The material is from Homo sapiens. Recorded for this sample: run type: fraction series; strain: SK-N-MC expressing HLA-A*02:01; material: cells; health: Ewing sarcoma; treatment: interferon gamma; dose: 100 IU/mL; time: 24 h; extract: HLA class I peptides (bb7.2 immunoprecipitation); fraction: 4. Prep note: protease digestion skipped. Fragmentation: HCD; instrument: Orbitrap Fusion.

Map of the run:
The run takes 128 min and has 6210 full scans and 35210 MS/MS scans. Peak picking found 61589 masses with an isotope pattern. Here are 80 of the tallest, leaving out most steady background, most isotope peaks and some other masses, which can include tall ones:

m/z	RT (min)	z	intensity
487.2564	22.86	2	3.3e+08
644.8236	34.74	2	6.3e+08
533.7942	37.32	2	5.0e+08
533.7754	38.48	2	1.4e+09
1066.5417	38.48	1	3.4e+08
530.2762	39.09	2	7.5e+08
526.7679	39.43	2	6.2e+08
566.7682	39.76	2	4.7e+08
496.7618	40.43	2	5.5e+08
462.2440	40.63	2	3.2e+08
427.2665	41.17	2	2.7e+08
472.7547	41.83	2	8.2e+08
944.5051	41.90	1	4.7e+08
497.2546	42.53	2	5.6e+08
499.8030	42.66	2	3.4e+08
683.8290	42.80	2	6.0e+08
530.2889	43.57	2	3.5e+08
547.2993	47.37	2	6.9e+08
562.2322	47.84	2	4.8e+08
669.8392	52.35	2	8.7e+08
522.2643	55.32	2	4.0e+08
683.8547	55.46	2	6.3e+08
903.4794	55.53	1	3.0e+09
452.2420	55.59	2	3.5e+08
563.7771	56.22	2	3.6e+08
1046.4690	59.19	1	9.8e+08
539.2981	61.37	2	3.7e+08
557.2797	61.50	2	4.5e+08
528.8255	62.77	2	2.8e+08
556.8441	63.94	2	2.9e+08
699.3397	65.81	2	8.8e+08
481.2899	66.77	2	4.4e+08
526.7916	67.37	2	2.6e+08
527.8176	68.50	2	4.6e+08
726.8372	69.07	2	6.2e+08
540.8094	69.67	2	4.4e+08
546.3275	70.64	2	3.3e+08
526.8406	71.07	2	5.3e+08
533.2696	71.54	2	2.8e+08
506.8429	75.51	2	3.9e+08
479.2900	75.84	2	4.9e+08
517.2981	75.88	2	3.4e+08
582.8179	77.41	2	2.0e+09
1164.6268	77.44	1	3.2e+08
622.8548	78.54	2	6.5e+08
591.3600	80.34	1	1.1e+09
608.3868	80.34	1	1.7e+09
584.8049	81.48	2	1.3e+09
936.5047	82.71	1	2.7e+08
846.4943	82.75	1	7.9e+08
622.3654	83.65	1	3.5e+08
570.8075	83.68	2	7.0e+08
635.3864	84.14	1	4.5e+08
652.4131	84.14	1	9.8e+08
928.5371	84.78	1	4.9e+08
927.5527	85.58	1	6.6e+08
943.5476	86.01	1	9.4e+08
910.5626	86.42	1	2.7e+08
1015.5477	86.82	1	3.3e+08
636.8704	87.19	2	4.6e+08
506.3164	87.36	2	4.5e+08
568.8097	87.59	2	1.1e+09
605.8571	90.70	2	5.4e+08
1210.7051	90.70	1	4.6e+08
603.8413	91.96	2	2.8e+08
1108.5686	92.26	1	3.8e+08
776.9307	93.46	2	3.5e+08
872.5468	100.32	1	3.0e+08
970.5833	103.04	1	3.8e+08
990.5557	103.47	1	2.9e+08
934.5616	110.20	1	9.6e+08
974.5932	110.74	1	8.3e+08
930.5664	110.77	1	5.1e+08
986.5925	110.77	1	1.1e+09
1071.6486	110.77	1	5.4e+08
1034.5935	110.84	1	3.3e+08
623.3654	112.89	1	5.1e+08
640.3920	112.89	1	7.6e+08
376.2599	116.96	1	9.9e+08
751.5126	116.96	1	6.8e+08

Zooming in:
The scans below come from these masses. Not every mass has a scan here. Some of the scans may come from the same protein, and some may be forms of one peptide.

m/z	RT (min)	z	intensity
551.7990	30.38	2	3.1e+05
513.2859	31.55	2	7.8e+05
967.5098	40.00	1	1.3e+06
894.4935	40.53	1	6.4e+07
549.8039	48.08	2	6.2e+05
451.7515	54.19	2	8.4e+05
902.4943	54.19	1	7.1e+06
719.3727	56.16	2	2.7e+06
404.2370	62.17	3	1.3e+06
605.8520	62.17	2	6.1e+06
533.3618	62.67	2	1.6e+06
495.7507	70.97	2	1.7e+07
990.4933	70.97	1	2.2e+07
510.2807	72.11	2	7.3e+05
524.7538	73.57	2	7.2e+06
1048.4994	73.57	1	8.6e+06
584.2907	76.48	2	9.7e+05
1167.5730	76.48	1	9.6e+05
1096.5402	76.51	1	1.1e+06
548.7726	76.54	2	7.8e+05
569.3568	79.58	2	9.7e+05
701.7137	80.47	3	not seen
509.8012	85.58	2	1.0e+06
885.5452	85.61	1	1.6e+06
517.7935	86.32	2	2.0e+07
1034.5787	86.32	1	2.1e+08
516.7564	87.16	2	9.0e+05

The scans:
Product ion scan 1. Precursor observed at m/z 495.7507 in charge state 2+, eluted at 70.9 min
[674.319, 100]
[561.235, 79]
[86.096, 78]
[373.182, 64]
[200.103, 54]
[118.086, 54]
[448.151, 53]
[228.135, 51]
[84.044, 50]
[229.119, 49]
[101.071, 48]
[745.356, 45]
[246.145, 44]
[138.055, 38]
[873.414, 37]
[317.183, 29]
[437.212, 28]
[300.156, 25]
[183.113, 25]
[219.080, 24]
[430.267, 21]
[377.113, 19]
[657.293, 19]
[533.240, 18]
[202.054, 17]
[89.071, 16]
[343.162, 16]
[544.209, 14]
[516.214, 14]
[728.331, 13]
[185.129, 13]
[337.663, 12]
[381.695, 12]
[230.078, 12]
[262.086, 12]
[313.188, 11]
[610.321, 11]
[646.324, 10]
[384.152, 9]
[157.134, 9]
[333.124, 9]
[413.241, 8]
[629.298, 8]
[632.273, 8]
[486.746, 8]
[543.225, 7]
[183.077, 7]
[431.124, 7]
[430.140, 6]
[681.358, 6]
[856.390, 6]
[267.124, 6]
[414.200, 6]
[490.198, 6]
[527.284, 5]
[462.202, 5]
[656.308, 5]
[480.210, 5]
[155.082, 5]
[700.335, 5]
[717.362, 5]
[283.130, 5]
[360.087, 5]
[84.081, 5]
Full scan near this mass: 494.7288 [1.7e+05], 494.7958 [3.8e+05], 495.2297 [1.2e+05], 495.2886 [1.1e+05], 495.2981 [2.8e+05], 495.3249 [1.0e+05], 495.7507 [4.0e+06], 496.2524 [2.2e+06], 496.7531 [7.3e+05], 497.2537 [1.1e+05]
Peak identities: 84.044 is Imm-Q-NH3 | 86.096 is Imm-L/I | 101.071 is Imm-Q | 118.086 is y1 | 155.082 is b2-CH4SO | 157.134 is int(LA-CO) | 185.129 is int(LA) | 200.103 is int(AQ) | 219.080 is b2 | 228.135 is y2-H2O | 229.119 is y2-NH3 | 230.078 is int(ND) | 246.145 is y2 | 262.086 is int(M(ox)N) | 300.156 is y3-NH3 | 313.188 is int(LAQ) | 317.183 is y3 | 333.124 is b3 | 343.162 is int(NDI) | 377.113 is int(M(ox)ND) | 384.152 is b4-CH4SO | 413.241 is y4-NH3 | 430.140 is b4-H2O | 430.267 is y4 | 431.124 is b4-NH3 | 448.151 is b4 | 486.746 is prec-H2O(2+) | 490.198 is int(M(ox)NDI) | 533.240 is a5 | 543.225 is b5-H2O | 544.209 is b5-NH3 | 561.235 is b5 | 610.321 is b6-CH4SO | 646.324 is a6 | 656.308 is b6-H2O | 657.293 is b6-NH3 | 674.319 is b6 | 681.358 is b7-CH4SO | 717.362 is a7 | 728.331 is b7-NH3 | 745.356 is b7 | 856.390 is b8-NH3 | 873.414 is b8
Top candidate: AM(ox)NDILAQV
Reliability: very high, 99%
Could also be: none found
Protein: AP-1 complex subunit gamma-1 (AP1G1, O43747)

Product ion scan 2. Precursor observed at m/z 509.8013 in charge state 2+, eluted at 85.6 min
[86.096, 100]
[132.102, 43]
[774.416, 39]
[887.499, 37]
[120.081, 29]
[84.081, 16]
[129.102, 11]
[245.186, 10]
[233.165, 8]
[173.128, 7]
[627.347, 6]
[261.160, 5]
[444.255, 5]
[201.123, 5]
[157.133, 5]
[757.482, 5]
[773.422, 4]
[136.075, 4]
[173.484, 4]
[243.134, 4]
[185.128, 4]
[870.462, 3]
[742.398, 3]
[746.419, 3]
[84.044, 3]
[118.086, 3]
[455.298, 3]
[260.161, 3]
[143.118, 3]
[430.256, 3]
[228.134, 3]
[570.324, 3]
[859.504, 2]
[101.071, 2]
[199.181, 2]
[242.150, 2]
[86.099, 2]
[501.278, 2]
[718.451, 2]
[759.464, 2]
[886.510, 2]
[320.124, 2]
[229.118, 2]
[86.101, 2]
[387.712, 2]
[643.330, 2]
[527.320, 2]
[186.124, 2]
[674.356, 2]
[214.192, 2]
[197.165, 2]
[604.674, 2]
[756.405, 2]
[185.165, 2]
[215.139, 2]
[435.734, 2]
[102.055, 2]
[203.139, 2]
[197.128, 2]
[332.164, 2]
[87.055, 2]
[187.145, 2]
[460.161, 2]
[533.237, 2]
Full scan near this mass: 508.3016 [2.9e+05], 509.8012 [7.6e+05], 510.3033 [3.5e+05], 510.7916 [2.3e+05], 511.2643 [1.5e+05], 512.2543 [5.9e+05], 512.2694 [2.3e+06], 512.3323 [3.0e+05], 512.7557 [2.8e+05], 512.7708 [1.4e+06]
Peak identities: 84.081 is Imm-K-NH3 | 86.096 is Imm-L/I | 87.055 is Imm-N | 120.081 is Imm-F | 132.102 is y1 | 214.192 is a2 | 228.134 is int(LN) | 233.165 is int(FL-CO) | 245.186 is y2 | 261.160 is int(FL) | 320.124 is int(DGF) | 387.712 is b7(2+) | 444.255 is b8(2+) | 455.298 is b4 | 570.324 is b5 | 627.347 is b6 | 746.419 is a7 | 756.405 is b7-H2O | 774.416 is b7 | 859.504 is a8 | 887.499 is b8
Top candidate: KLNVDGFLL
Reliability: very high, 99%
Could also be: none found
Protein: Rho GTPase-activating protein 5 (ARHGAP5, Q13017)

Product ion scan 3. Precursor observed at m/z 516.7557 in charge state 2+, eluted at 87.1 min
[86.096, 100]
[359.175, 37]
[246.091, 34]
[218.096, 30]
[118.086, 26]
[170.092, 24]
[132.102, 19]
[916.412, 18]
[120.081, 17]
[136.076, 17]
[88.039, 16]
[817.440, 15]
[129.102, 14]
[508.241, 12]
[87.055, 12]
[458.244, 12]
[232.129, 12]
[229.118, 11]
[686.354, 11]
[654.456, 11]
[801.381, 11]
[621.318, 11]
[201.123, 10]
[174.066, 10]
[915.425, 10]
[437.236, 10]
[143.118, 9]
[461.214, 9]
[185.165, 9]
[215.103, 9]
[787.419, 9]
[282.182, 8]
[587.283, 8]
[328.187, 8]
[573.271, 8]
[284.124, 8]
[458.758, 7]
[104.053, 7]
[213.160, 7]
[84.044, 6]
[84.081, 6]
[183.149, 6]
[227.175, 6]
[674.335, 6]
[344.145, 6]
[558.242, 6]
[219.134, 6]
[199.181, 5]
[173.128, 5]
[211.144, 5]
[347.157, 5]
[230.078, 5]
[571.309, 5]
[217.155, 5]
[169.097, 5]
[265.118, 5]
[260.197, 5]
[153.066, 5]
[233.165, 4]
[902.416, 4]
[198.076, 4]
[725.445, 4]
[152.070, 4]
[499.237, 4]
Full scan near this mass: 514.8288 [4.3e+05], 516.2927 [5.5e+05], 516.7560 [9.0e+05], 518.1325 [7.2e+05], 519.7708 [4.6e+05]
Peak identities: 86.096 is Imm-L/I | 87.055 is a1 | 88.039 is Imm-D | 104.053 is Imm-M | 118.086 is y1 | 185.165 is int(IV-CO) | 201.123 is int(DL-CO) | 213.160 is int(IV) | 215.103 is y2-NH3 | 218.096 is a2 | 229.118 is int(DL) | 230.078 is int(DN) | 232.129 is y2 | 246.091 is b2 | 328.187 is int(IVD) | 344.145 is int(DLD) | 347.157 is y3 | 359.175 is b3 | 458.244 is b4 | 508.241 is prec-NH3(2+) | 558.242 is y5-NH3 | 573.271 is b5 | 674.335 is y6 | 686.354 is b6 | 787.419 is y7 | 801.381 is b7 | 915.425 is b8
Top candidate: NMIVDLDNV
Reliability: very high, 99%
Could also be: none found
Protein: MICOS complex subunit MIC60 (IMMT, Q16891)

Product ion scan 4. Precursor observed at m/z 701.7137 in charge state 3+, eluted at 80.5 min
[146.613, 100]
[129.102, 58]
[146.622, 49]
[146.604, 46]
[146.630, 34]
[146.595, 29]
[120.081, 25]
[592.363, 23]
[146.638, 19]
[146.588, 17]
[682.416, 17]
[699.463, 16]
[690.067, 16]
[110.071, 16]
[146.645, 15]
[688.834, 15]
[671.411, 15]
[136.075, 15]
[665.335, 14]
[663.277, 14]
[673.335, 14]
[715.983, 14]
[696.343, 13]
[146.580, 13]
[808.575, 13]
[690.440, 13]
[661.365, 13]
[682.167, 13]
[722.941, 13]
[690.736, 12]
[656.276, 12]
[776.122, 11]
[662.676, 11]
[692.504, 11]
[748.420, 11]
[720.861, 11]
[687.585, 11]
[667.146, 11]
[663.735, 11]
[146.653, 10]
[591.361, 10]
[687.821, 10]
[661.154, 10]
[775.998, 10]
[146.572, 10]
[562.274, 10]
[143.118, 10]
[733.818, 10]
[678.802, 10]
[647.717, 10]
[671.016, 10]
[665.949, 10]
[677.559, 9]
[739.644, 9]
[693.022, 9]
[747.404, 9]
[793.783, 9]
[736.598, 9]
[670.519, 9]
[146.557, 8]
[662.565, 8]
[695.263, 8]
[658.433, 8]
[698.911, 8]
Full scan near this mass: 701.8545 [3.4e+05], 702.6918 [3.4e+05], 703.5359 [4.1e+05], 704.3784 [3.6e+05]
Peak identities: none
Top candidate: unknown

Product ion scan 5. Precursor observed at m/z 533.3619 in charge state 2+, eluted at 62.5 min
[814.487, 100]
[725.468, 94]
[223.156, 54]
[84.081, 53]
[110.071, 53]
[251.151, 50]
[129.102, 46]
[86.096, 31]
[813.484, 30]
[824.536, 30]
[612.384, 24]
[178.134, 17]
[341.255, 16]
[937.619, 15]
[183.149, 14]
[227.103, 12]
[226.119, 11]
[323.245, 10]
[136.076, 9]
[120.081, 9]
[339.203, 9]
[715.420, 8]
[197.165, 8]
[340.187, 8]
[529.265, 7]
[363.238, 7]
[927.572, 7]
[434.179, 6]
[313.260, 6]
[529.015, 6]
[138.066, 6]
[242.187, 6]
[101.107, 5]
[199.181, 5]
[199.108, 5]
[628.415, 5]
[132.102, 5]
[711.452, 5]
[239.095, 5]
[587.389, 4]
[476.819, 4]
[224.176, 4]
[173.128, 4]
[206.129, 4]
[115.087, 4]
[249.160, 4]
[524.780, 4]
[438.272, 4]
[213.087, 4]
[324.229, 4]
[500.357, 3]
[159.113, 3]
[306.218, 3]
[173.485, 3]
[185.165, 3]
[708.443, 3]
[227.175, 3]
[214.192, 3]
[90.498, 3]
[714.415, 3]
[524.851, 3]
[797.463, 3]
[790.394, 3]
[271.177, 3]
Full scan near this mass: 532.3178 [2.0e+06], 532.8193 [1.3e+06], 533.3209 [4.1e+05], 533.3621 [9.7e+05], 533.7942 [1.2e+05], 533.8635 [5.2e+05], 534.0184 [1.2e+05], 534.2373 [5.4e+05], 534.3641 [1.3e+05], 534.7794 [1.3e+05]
Peak identities: 84.081 is Imm-K-NH3 | 86.096 is Imm-L/I | 101.107 is a1 | 132.102 is y1 | 214.192 is a2 | 224.176 is b2-H2O | 242.187 is b2 | 271.177 is y2-NH3 | 313.260 is a3 | 323.245 is b3-H2O | 324.229 is b3-NH3 | 339.203 is int(PQL) | 341.255 is b3 | 363.238 is y6(2+) | 438.272 is int(LVPQ) | 500.357 is y4 | 524.851 is prec-NH3(2+) | 628.415 is y5 | 708.443 is y6-NH3 | 725.468 is y6 | 824.536 is y7 | 937.619 is y8
Top candidate: KLVPQLVRI
Reliability: very high, 99%
Could also be: none found
Protein: AP-1 complex subunit gamma-1 (AP1G1, O43747)

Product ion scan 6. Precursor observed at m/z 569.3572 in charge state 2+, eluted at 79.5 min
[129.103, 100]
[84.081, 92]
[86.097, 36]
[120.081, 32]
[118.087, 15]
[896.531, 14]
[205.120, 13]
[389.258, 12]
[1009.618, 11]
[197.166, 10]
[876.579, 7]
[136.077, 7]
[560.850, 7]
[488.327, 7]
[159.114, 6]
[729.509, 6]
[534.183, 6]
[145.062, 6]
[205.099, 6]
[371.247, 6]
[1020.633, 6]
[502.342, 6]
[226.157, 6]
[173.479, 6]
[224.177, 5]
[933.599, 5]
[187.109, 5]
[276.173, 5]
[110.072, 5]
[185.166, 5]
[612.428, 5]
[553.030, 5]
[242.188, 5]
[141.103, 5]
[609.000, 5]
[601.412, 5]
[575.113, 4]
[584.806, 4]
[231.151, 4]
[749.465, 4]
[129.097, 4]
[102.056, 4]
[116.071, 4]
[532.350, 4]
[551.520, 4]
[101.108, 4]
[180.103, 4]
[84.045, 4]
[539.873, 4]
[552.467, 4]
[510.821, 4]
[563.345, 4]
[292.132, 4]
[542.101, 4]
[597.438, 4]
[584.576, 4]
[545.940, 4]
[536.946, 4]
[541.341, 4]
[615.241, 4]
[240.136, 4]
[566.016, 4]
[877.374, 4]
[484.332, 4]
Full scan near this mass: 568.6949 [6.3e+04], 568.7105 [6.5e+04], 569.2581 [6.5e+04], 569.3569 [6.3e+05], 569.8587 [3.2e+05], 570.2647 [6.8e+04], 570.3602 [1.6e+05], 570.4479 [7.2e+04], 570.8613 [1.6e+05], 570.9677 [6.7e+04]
Peak identities: 84.081 is Imm-K-NH3 | 86.097 is Imm-L/I | 101.108 is a1 | 118.087 is y1 | 120.081 is Imm-F | 187.109 is y2-H2O | 205.120 is y2 | 224.177 is b2-H2O | 242.188 is b2 | 292.132 is int(FGS) | 371.247 is b3-H2O | 389.258 is b3 | 488.327 is int(FKLV) | 502.342 is int(LFKL) | 510.821 is b9(2+) | 560.850 is prec-NH3(2+) | 612.428 is b5-H2O | 729.509 is b6 | 749.465 is y7 | 876.579 is b7 | 896.531 is y8 | 933.599 is b8 | 1009.618 is y9 | 1020.633 is b9
Top candidate: KLFKLVFGSV
Reliability: very high, 98%
Could also be: none found
Protein: Transformation/transcription domain-associated protein (TRRAP, Q9Y4A5)

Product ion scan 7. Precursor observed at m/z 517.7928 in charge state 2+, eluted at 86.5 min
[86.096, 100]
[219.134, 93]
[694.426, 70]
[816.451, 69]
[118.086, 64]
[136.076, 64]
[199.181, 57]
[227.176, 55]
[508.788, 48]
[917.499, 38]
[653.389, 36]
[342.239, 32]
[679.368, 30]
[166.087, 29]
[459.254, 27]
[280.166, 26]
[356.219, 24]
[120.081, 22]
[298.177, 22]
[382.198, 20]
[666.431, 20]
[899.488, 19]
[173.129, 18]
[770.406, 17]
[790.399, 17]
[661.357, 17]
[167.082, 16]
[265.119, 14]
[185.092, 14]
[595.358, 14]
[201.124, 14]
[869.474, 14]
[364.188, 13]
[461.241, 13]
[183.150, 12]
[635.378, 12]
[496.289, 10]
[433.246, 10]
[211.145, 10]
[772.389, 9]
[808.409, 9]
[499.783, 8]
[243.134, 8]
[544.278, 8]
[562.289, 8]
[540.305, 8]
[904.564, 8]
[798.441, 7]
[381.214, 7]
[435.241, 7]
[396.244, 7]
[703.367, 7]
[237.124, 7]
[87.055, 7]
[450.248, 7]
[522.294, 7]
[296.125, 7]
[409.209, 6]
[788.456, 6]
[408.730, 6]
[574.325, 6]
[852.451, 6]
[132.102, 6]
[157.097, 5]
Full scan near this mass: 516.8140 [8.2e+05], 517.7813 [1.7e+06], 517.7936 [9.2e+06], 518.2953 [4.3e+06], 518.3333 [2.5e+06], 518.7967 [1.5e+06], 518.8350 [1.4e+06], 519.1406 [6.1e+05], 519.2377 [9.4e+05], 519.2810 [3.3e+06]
Peak identities: 86.096 is Imm-L/I | 118.086 is y1 | 136.076 is Imm-Y | 157.097 is int(PS-CO) | 167.082 is int(PS-H2O) | 185.092 is int(PS) | 199.181 is a2 | 201.124 is y2-H2O | 219.134 is y2 | 227.176 is b2 | 237.124 is int(YT-CO) | 243.134 is int(LE) | 265.119 is int(YT) | 280.166 is int(PSL-H2O) | 298.177 is int(PSL) | 356.219 is b3 | 364.188 is y3-H2O | 382.198 is y3 | 461.241 is int(PSLY) | 508.788 is prec-H2O(2+) | 522.294 is b5-H2O | 540.305 is b5 | 562.289 is int(PSLYT) | 635.378 is b6-H2O | 653.389 is b6 | 661.357 is y6-H2O | 679.368 is y6 | 788.456 is a7 | 790.399 is y7-H2O | 798.441 is b7-H2O | 808.409 is y7 | 816.451 is b7 | 899.488 is b8-H2O | 917.499 is b8
Top candidate: ILEPSLYTV
Reliability: very high, 99%
Could also be: none found
Protein: Coatomer subunit zeta-1 (COPZ1, P61923)

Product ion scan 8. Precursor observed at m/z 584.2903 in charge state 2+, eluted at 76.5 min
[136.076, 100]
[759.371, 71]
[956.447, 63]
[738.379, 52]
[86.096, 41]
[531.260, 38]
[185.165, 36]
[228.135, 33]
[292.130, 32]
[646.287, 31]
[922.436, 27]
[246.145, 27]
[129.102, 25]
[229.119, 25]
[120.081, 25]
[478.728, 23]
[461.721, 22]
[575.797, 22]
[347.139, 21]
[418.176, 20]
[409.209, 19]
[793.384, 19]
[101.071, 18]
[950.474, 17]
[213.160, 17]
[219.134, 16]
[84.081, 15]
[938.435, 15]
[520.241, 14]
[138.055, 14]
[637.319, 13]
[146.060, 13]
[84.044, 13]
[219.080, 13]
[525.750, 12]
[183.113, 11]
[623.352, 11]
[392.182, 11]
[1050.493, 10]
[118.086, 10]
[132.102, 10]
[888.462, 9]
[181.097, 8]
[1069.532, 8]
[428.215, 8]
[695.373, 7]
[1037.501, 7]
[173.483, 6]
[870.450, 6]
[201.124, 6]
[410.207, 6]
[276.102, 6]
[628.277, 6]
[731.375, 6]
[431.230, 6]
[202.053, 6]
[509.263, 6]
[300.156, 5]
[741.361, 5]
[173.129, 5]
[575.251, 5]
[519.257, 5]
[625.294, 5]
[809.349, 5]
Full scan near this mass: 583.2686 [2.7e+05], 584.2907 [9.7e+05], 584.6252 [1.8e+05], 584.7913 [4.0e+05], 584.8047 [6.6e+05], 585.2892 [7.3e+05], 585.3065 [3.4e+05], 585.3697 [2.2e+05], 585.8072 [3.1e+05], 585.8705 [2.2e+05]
Peak identities: 84.044 is Imm-Q-NH3 | 86.096 is Imm-L/I | 101.071 is Imm-Q | 118.086 is y1 | 136.076 is Imm-Y | 219.080 is b2 | 228.135 is y2-H2O | 229.119 is y2-NH3 | 246.145 is y2 | 276.102 is int(M(ox)Q) | 292.130 is int(YQ) | 300.156 is int(ALD) | 347.139 is b3 | 392.182 is y3-NH3 | 409.209 is y3 | 418.176 is b4 | 428.215 is int(QALD) | 520.241 is int(DIYQ) | 531.260 is b5 | 628.277 is b6-H2O | 637.319 is y5 | 646.287 is b6 | 695.373 is b7-CH4SO | 731.375 is a7 | 741.361 is b7-H2O | 759.371 is b7 | 922.436 is b8 | 1050.493 is b9
Top candidate: AM(ox)QALDIYQV
Reliability: very high, 99%
Could also be: none found
Protein: Transformation/transcription domain-associated protein (TRRAP, Q9Y4A5)

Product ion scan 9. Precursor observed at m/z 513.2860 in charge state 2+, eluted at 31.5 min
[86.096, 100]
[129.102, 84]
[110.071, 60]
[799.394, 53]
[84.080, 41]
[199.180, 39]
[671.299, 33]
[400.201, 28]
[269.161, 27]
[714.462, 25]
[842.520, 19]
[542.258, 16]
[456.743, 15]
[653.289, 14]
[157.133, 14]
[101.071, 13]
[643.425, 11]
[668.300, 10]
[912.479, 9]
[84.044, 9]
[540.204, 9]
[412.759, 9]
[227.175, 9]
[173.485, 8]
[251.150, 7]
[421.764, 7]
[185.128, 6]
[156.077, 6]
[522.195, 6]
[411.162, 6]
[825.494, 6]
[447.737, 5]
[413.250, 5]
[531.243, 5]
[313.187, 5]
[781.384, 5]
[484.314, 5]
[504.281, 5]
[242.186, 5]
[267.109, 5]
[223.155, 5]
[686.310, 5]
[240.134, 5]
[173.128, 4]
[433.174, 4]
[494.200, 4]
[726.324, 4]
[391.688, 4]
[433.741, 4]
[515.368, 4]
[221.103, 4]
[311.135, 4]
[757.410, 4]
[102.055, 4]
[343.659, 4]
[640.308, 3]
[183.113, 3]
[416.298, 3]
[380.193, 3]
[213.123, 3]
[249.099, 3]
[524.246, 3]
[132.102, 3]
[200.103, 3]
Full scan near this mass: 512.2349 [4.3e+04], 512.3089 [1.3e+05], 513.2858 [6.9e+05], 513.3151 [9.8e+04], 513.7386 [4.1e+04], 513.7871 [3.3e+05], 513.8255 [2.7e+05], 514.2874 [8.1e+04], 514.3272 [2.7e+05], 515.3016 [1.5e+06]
Peak identities: 84.044 is Imm-E-H2O | 84.080 is Imm-K-NH3 | 86.096 is Imm-L/I | 102.055 is Imm-E | 110.071 is Imm-H | 132.102 is y1 | 199.180 is a2 | 227.175 is b2 | 242.186 is int(LK) | 249.099 is int(EH-H2O) | 251.150 is y2-H2O | 267.109 is int(EH) | 269.161 is y2 | 380.193 is y3-H2O | 391.688 is y7-NH3(2+) | 400.201 is y7(2+) | 411.162 is int(GSEH) | 447.737 is b8(2+) | 456.743 is y8(2+) | 484.314 is b4 | 504.281 is prec-H2O(2+) | 524.246 is y5-H2O | 542.258 is y5 | 653.289 is y6-H2O | 671.299 is y6 | 757.410 is b7 | 781.384 is y7-H2O | 799.394 is y7 | 912.479 is y8
Top candidate: LLKEGSEHL
Reliability: very high, 99%
Could also be: none found
Protein: GATOR1 complex protein DEPDC5 (DEPDC5, O75140)

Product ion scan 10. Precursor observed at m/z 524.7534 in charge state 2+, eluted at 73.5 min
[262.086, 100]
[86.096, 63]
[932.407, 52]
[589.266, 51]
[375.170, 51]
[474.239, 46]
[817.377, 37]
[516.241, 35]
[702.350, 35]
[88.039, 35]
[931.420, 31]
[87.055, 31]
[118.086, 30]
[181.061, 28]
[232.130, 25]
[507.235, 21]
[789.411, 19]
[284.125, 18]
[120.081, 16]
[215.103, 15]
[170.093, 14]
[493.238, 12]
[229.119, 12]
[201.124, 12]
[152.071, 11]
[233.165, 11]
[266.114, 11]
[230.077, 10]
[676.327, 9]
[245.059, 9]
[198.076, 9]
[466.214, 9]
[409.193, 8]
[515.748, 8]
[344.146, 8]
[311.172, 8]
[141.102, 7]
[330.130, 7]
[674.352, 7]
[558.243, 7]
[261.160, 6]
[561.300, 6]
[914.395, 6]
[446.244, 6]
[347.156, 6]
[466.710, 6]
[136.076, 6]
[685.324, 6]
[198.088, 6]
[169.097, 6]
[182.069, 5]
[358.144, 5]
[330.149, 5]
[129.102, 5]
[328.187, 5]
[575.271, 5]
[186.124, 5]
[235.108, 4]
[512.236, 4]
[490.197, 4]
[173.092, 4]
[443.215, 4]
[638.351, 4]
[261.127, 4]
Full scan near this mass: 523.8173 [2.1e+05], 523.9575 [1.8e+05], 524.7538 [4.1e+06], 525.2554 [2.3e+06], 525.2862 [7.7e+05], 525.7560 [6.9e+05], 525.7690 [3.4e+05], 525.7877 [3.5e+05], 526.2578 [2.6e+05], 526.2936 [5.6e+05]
Compared with scan 3, this peptide measures about 16.00 Da heavier. The peaks in common include that scan's y1, y2 and y3. Moved by the same mass: scan 3's b2 to 262.086, b3 to 375.170, b4 to 474.239, b5 to 589.266, b6 to 702.350.
Peak identities: 86.096 is Imm-L/I | 87.055 is a1 | 88.039 is Imm-D | 118.086 is y1 | 198.088 is b2-CH4SO | 201.124 is int(DL-CO) | 215.103 is y2-NH3 | 229.119 is int(DL) | 230.077 is int(DN) | 232.130 is y2 | 245.059 is b2-NH3 | 261.127 is int(M(ox)I) | 262.086 is b2 | 311.172 is b3-CH4SO | 328.187 is int(IVD) | 330.130 is y3-NH3 | 344.146 is int(DLD) | 347.156 is y3 | 358.144 is b3-NH3 | 375.170 is b3 | 443.215 is y4-NH3 | 446.244 is a4 | 474.239 is b4 | 515.748 is prec-H2O(2+) | 516.241 is prec-NH3(2+) | 558.243 is y5-NH3 | 575.271 is y5 | 589.266 is b5 | 638.351 is b6-CH4SO | 674.352 is a6 | 685.324 is b6-NH3 | 702.350 is b6 | 817.377 is b7 | 914.395 is b8-NH3 | 931.420 is b8
Top candidate: NM(ox)IVDLDNV
Reliability: very high, 99%
Could also be: none found
Protein: MICOS complex subunit MIC60 (IMMT, Q16891)

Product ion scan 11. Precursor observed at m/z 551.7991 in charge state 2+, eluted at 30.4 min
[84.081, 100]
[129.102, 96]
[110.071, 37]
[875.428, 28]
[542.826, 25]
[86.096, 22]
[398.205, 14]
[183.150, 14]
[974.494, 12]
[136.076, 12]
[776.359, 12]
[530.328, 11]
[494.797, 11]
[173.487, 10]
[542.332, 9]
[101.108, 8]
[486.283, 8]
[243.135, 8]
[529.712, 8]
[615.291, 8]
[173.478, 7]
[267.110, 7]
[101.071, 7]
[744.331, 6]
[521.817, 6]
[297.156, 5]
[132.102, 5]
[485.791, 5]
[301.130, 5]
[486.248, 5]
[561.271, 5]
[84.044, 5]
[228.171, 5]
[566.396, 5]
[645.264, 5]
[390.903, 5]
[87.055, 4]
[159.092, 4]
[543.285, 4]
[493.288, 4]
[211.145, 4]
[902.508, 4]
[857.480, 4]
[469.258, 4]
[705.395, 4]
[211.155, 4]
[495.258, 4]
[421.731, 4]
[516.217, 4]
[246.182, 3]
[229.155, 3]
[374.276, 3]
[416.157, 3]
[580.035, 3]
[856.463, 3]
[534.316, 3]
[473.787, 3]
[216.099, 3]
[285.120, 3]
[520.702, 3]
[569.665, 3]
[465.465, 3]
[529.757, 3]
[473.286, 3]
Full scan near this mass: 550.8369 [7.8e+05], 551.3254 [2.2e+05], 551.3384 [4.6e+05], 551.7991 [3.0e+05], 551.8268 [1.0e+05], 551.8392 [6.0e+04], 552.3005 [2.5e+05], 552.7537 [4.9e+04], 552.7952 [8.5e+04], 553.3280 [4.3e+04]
Peak identities: 84.044 is Imm-E-H2O | 84.081 is Imm-K-NH3 | 86.096 is Imm-L/I | 101.071 is Imm-Q | 101.108 is a1 | 110.071 is Imm-H | 132.102 is y1 | 136.076 is Imm-Y | 211.145 is b2-NH3 | 228.171 is b2 | 243.135 is y2-H2O | 398.205 is y3 | 421.731 is b7(2+) | 486.248 is b8(2+) | 516.217 is int(SQYH) | 542.332 is b5 | 543.285 is prec-NH3(2+) | 561.271 is y4 | 705.395 is b6 | 776.359 is y6 | 875.428 is y7 | 974.494 is y8
Top candidate: KVVSQYHEL
Reliability: very high, 99%
Could also be: none found
Protein: MICOS complex subunit MIC60 (IMMT, Q16891)

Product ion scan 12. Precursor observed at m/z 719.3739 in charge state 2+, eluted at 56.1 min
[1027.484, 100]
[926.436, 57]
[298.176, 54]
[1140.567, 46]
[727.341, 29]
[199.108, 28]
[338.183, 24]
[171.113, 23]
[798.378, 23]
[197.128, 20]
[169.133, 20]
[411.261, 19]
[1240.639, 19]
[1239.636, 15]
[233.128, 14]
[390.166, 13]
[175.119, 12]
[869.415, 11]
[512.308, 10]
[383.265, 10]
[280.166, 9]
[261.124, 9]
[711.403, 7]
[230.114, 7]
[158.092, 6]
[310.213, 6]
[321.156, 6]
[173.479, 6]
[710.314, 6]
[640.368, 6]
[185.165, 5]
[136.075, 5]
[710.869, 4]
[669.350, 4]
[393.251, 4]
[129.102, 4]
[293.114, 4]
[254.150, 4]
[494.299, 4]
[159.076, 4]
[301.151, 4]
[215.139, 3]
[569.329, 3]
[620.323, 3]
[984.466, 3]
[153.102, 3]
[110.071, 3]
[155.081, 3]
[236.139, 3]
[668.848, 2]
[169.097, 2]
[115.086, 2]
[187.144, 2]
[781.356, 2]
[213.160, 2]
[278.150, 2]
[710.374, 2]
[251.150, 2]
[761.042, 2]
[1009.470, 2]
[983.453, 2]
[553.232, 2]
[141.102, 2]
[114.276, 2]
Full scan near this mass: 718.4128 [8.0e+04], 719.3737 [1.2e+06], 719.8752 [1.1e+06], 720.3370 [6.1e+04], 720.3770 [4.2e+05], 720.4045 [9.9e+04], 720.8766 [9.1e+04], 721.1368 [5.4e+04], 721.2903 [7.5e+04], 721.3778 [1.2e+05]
Peak identities: none
Top candidate: not identified

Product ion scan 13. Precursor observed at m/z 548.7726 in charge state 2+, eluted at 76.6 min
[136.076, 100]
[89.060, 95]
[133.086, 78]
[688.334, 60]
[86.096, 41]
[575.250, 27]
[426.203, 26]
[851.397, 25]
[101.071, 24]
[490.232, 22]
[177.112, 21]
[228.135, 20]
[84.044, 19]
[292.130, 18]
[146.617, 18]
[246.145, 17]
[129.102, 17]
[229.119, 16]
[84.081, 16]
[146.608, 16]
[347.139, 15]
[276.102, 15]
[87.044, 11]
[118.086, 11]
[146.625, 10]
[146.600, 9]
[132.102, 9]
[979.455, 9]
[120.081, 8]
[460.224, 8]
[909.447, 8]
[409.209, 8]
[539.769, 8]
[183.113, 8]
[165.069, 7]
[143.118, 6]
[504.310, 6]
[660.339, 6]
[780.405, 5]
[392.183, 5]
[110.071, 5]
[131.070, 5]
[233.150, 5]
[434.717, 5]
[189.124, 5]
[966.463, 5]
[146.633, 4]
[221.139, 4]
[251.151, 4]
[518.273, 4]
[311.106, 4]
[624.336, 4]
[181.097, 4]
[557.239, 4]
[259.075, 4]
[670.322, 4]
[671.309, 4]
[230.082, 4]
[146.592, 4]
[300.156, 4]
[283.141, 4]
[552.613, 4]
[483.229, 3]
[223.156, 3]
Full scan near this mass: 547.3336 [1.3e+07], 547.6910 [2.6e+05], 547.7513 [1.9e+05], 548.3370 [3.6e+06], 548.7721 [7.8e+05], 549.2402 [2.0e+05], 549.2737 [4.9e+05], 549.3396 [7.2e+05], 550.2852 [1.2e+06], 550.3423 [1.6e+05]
Against scan 8, this peptide measures about 71.04 Da lighter. The peaks in common include scan 8's y1, y2 and y3. Shifted by that mass: scan 8's b3 to 276.102 (b2 here), b4 to 347.139 (b3 here), b5 to 460.224 (b4 here), b6 to 575.250 (b5 here), b7 to 688.334 (b6 here).
Peak identities: 84.044 is Imm-Q-NH3 | 86.096 is Imm-L/I | 101.071 is Imm-Q | 118.086 is y1 | 136.076 is Imm-Y | 228.135 is y2-H2O | 229.119 is y2-NH3 | 246.145 is y2 | 259.075 is b2-NH3 | 276.102 is b2 | 283.141 is b3-CH4SO | 292.130 is int(YQ) | 300.156 is int(ALD) | 347.139 is b3 | 392.183 is y3-NH3 | 409.209 is y3 | 460.224 is b4 | 539.769 is prec-H2O(2+) | 557.239 is b5-H2O | 575.250 is b5 | 624.336 is b6-CH4SO | 660.339 is a6 | 670.322 is b6-H2O | 671.309 is b6-NH3 | 688.334 is b6 | 851.397 is b7 | 979.455 is b8
Top candidate: M(ox)QALDIYQV
Reliability: very high, 99%
Could also be: none found
Protein: Transformation/transcription domain-associated protein (TRRAP, Q9Y4A5)

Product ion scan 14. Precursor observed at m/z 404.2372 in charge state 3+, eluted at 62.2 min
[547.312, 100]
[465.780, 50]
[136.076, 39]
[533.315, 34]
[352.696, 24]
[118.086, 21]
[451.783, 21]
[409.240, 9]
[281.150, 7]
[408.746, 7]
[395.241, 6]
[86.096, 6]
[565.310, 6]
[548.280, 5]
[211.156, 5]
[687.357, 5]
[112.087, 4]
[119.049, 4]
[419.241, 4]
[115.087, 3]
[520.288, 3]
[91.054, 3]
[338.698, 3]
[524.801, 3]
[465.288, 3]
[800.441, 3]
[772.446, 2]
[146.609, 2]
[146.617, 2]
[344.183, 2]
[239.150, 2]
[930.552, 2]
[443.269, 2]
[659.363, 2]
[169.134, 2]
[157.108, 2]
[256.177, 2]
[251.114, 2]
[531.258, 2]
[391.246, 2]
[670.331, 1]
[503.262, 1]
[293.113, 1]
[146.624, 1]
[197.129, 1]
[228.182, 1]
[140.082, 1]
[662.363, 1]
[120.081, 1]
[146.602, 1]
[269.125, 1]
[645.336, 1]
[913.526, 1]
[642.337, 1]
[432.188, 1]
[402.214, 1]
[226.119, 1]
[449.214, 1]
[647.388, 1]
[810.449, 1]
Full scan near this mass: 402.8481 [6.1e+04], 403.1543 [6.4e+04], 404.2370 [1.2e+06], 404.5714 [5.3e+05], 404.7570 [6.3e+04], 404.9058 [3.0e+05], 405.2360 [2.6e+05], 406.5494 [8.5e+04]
Peak identities: 86.096 is Imm-L/I | 112.087 is Imm-R-NH3 | 118.086 is y1 | 120.081 is b2-NH3(2+) | 136.076 is Imm-Y | 228.182 is a2 | 239.150 is b2-NH3 | 256.177 is b2 | 281.150 is y2 | 293.113 is int(YE) | 344.183 is b5-NH3(2+) | 352.696 is b5(2+) | 391.246 is a3 | 402.214 is b3-NH3 | 409.240 is b6(2+) | 419.241 is b3 | 449.214 is int(YER) | 465.780 is b7(2+) | 520.288 is a4 | 531.258 is b4-NH3 | 547.312 is b8(2+) | 548.280 is b4 | 687.357 is b5-NH3 | 800.441 is b6-NH3 | 913.526 is b7-NH3 | 930.552 is b7
Top candidate: RVYERLLYV
Reliability: very high, 99%
Could also be: none found
Protein: Transformation/transcription domain-associated protein (TRRAP, Q9Y4A5)

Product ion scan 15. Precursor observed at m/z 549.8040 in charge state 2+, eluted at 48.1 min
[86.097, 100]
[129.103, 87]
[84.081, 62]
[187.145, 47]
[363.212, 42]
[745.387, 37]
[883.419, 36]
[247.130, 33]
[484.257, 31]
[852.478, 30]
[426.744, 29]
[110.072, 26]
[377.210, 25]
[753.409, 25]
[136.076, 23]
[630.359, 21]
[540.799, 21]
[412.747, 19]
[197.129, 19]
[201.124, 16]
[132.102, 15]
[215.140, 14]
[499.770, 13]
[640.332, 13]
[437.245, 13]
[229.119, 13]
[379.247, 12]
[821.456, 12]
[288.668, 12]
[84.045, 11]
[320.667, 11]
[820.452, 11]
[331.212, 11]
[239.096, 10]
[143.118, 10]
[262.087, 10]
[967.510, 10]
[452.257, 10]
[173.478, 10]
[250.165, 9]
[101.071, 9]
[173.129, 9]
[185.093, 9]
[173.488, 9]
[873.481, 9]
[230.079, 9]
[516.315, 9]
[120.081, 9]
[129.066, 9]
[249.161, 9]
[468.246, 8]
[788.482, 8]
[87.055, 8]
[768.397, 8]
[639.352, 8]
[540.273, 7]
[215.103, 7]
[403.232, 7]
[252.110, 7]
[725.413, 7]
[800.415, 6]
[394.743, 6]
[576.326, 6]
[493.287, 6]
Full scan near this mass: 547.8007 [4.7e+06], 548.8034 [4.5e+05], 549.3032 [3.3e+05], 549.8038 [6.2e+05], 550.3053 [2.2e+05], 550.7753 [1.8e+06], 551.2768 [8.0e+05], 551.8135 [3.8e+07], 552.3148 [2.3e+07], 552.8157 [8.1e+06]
Peak identities: 84.081 is Imm-K-NH3 | 86.097 is Imm-L/I | 87.055 is Imm-N | 110.072 is Imm-H | 132.102 is y1 | 229.119 is y2-H2O | 247.130 is y2 | 320.667 is b5(2+) | 377.210 is b6(2+) | 379.247 is b3 | 426.744 is b7(2+) | 484.257 is b8(2+) | 493.287 is b4 | 540.799 is prec-H2O(2+) | 576.326 is b5-CH4SO | 640.332 is b5 | 725.413 is a6 | 753.409 is b6 | 788.482 is b7-CH4SO | 852.478 is b7 | 967.510 is b8
Top candidate: KLHNM(ox)IVDL
Reliability: very high, 99%
Could also be: none found
Protein: MICOS complex subunit MIC60 (IMMT, Q16891)

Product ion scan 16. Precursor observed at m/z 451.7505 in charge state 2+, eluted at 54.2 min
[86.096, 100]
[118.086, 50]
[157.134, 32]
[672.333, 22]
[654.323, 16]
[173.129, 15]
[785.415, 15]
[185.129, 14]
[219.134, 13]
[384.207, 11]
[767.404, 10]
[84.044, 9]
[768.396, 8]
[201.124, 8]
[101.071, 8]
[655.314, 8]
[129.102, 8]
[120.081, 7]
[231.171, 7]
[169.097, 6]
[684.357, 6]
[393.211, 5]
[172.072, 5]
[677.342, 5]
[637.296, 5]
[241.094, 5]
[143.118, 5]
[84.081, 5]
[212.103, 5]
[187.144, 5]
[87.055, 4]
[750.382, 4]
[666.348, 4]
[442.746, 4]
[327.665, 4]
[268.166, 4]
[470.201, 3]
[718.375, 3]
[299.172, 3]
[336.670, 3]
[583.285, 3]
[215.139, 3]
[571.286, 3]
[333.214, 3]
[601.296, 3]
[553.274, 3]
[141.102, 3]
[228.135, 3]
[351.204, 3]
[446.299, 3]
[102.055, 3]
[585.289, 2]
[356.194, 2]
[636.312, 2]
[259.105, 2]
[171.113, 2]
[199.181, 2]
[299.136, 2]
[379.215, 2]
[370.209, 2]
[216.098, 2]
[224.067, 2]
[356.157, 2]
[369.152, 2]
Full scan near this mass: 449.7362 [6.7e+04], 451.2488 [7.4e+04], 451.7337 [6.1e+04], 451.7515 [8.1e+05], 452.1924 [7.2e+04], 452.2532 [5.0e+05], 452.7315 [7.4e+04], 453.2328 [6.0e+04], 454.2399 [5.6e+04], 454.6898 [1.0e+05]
Peak identities: 84.044 is Imm-Q-NH3 | 86.096 is Imm-L/I | 87.055 is Imm-N | 101.071 is Imm-Q | 118.086 is y1 | 157.134 is a2 | 172.072 is int(NG) | 185.129 is b2 | 187.144 is int(TL-CO) | 215.139 is int(TL) | 216.098 is int(SQ) | 228.135 is int(LN) | 231.171 is y2 | 241.094 is int(NGS-H2O) | 259.105 is int(NGS) | 299.172 is b3 | 356.194 is b4 | 442.746 is prec-H2O(2+) | 553.274 is b6-H2O | 571.286 is b6 | 654.323 is b7-H2O | 672.333 is b7 | 718.375 is y7 | 767.404 is b8-H2O | 768.396 is b8-NH3 | 785.415 is b8
Top candidate: ALNGSQTLV
Reliability: very high, 99%
Could also be: none found
Protein: Transformation/transcription domain-associated protein (TRRAP, Q9Y4A5)

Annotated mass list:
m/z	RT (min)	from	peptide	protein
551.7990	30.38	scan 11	KVVSQYHEL	IMMT
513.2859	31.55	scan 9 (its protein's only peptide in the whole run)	LLKEGSEHL	DEPDC5 (rests on one peptide)
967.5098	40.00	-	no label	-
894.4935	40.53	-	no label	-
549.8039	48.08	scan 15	KLHNM(ox)IVDL	IMMT
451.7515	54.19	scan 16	ALNGSQTLV	TRRAP
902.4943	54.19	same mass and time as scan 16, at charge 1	ALNGSQTLV	TRRAP
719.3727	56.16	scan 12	no label	-
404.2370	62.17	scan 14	RVYERLLYV	TRRAP
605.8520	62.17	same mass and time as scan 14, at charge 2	RVYERLLYV	TRRAP
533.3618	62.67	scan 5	KLVPQLVRI	AP1G1
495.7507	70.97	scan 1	AM(ox)NDILAQV	AP1G1
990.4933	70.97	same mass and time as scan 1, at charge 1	AM(ox)NDILAQV	AP1G1
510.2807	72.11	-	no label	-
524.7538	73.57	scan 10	NM(ox)IVDLDNV	IMMT
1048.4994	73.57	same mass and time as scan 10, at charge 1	NM(ox)IVDLDNV	IMMT
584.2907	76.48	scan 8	AM(ox)QALDIYQV	TRRAP
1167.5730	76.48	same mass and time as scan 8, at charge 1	AM(ox)QALDIYQV	TRRAP
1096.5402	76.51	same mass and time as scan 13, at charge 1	M(ox)QALDIYQV	TRRAP
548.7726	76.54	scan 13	M(ox)QALDIYQV	TRRAP
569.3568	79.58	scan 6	KLFKLVFGSV	TRRAP
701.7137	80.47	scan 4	no label	-
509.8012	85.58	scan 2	KLNVDGFLL	ARHGAP5
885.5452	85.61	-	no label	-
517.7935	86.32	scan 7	ILEPSLYTV	COPZ1
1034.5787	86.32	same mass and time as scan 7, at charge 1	ILEPSLYTV	COPZ1
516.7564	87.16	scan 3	NMIVDLDNV	IMMT

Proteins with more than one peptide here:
- Scans 1 and 5: 2 peptides of AP-1 complex subunit gamma-1 (AP1G1, O43747). These scans cover residues 214-222 and 266-274 of its 822 residues.
- Scans 3, 10, 11 and 15: 3 peptides of MICOS complex subunit MIC60 (IMMT, Q16891). These scans cover residues 330-341 and 353-361 of its 758 residues.
- Scans 6, 8, 13, 14 and 16: 5 peptides of Transformation/transcription domain-associated protein (TRRAP, Q9Y4A5). These scans cover residues 596-605, 712-721, 834-842 and 2469-2477 of its 3859 residues.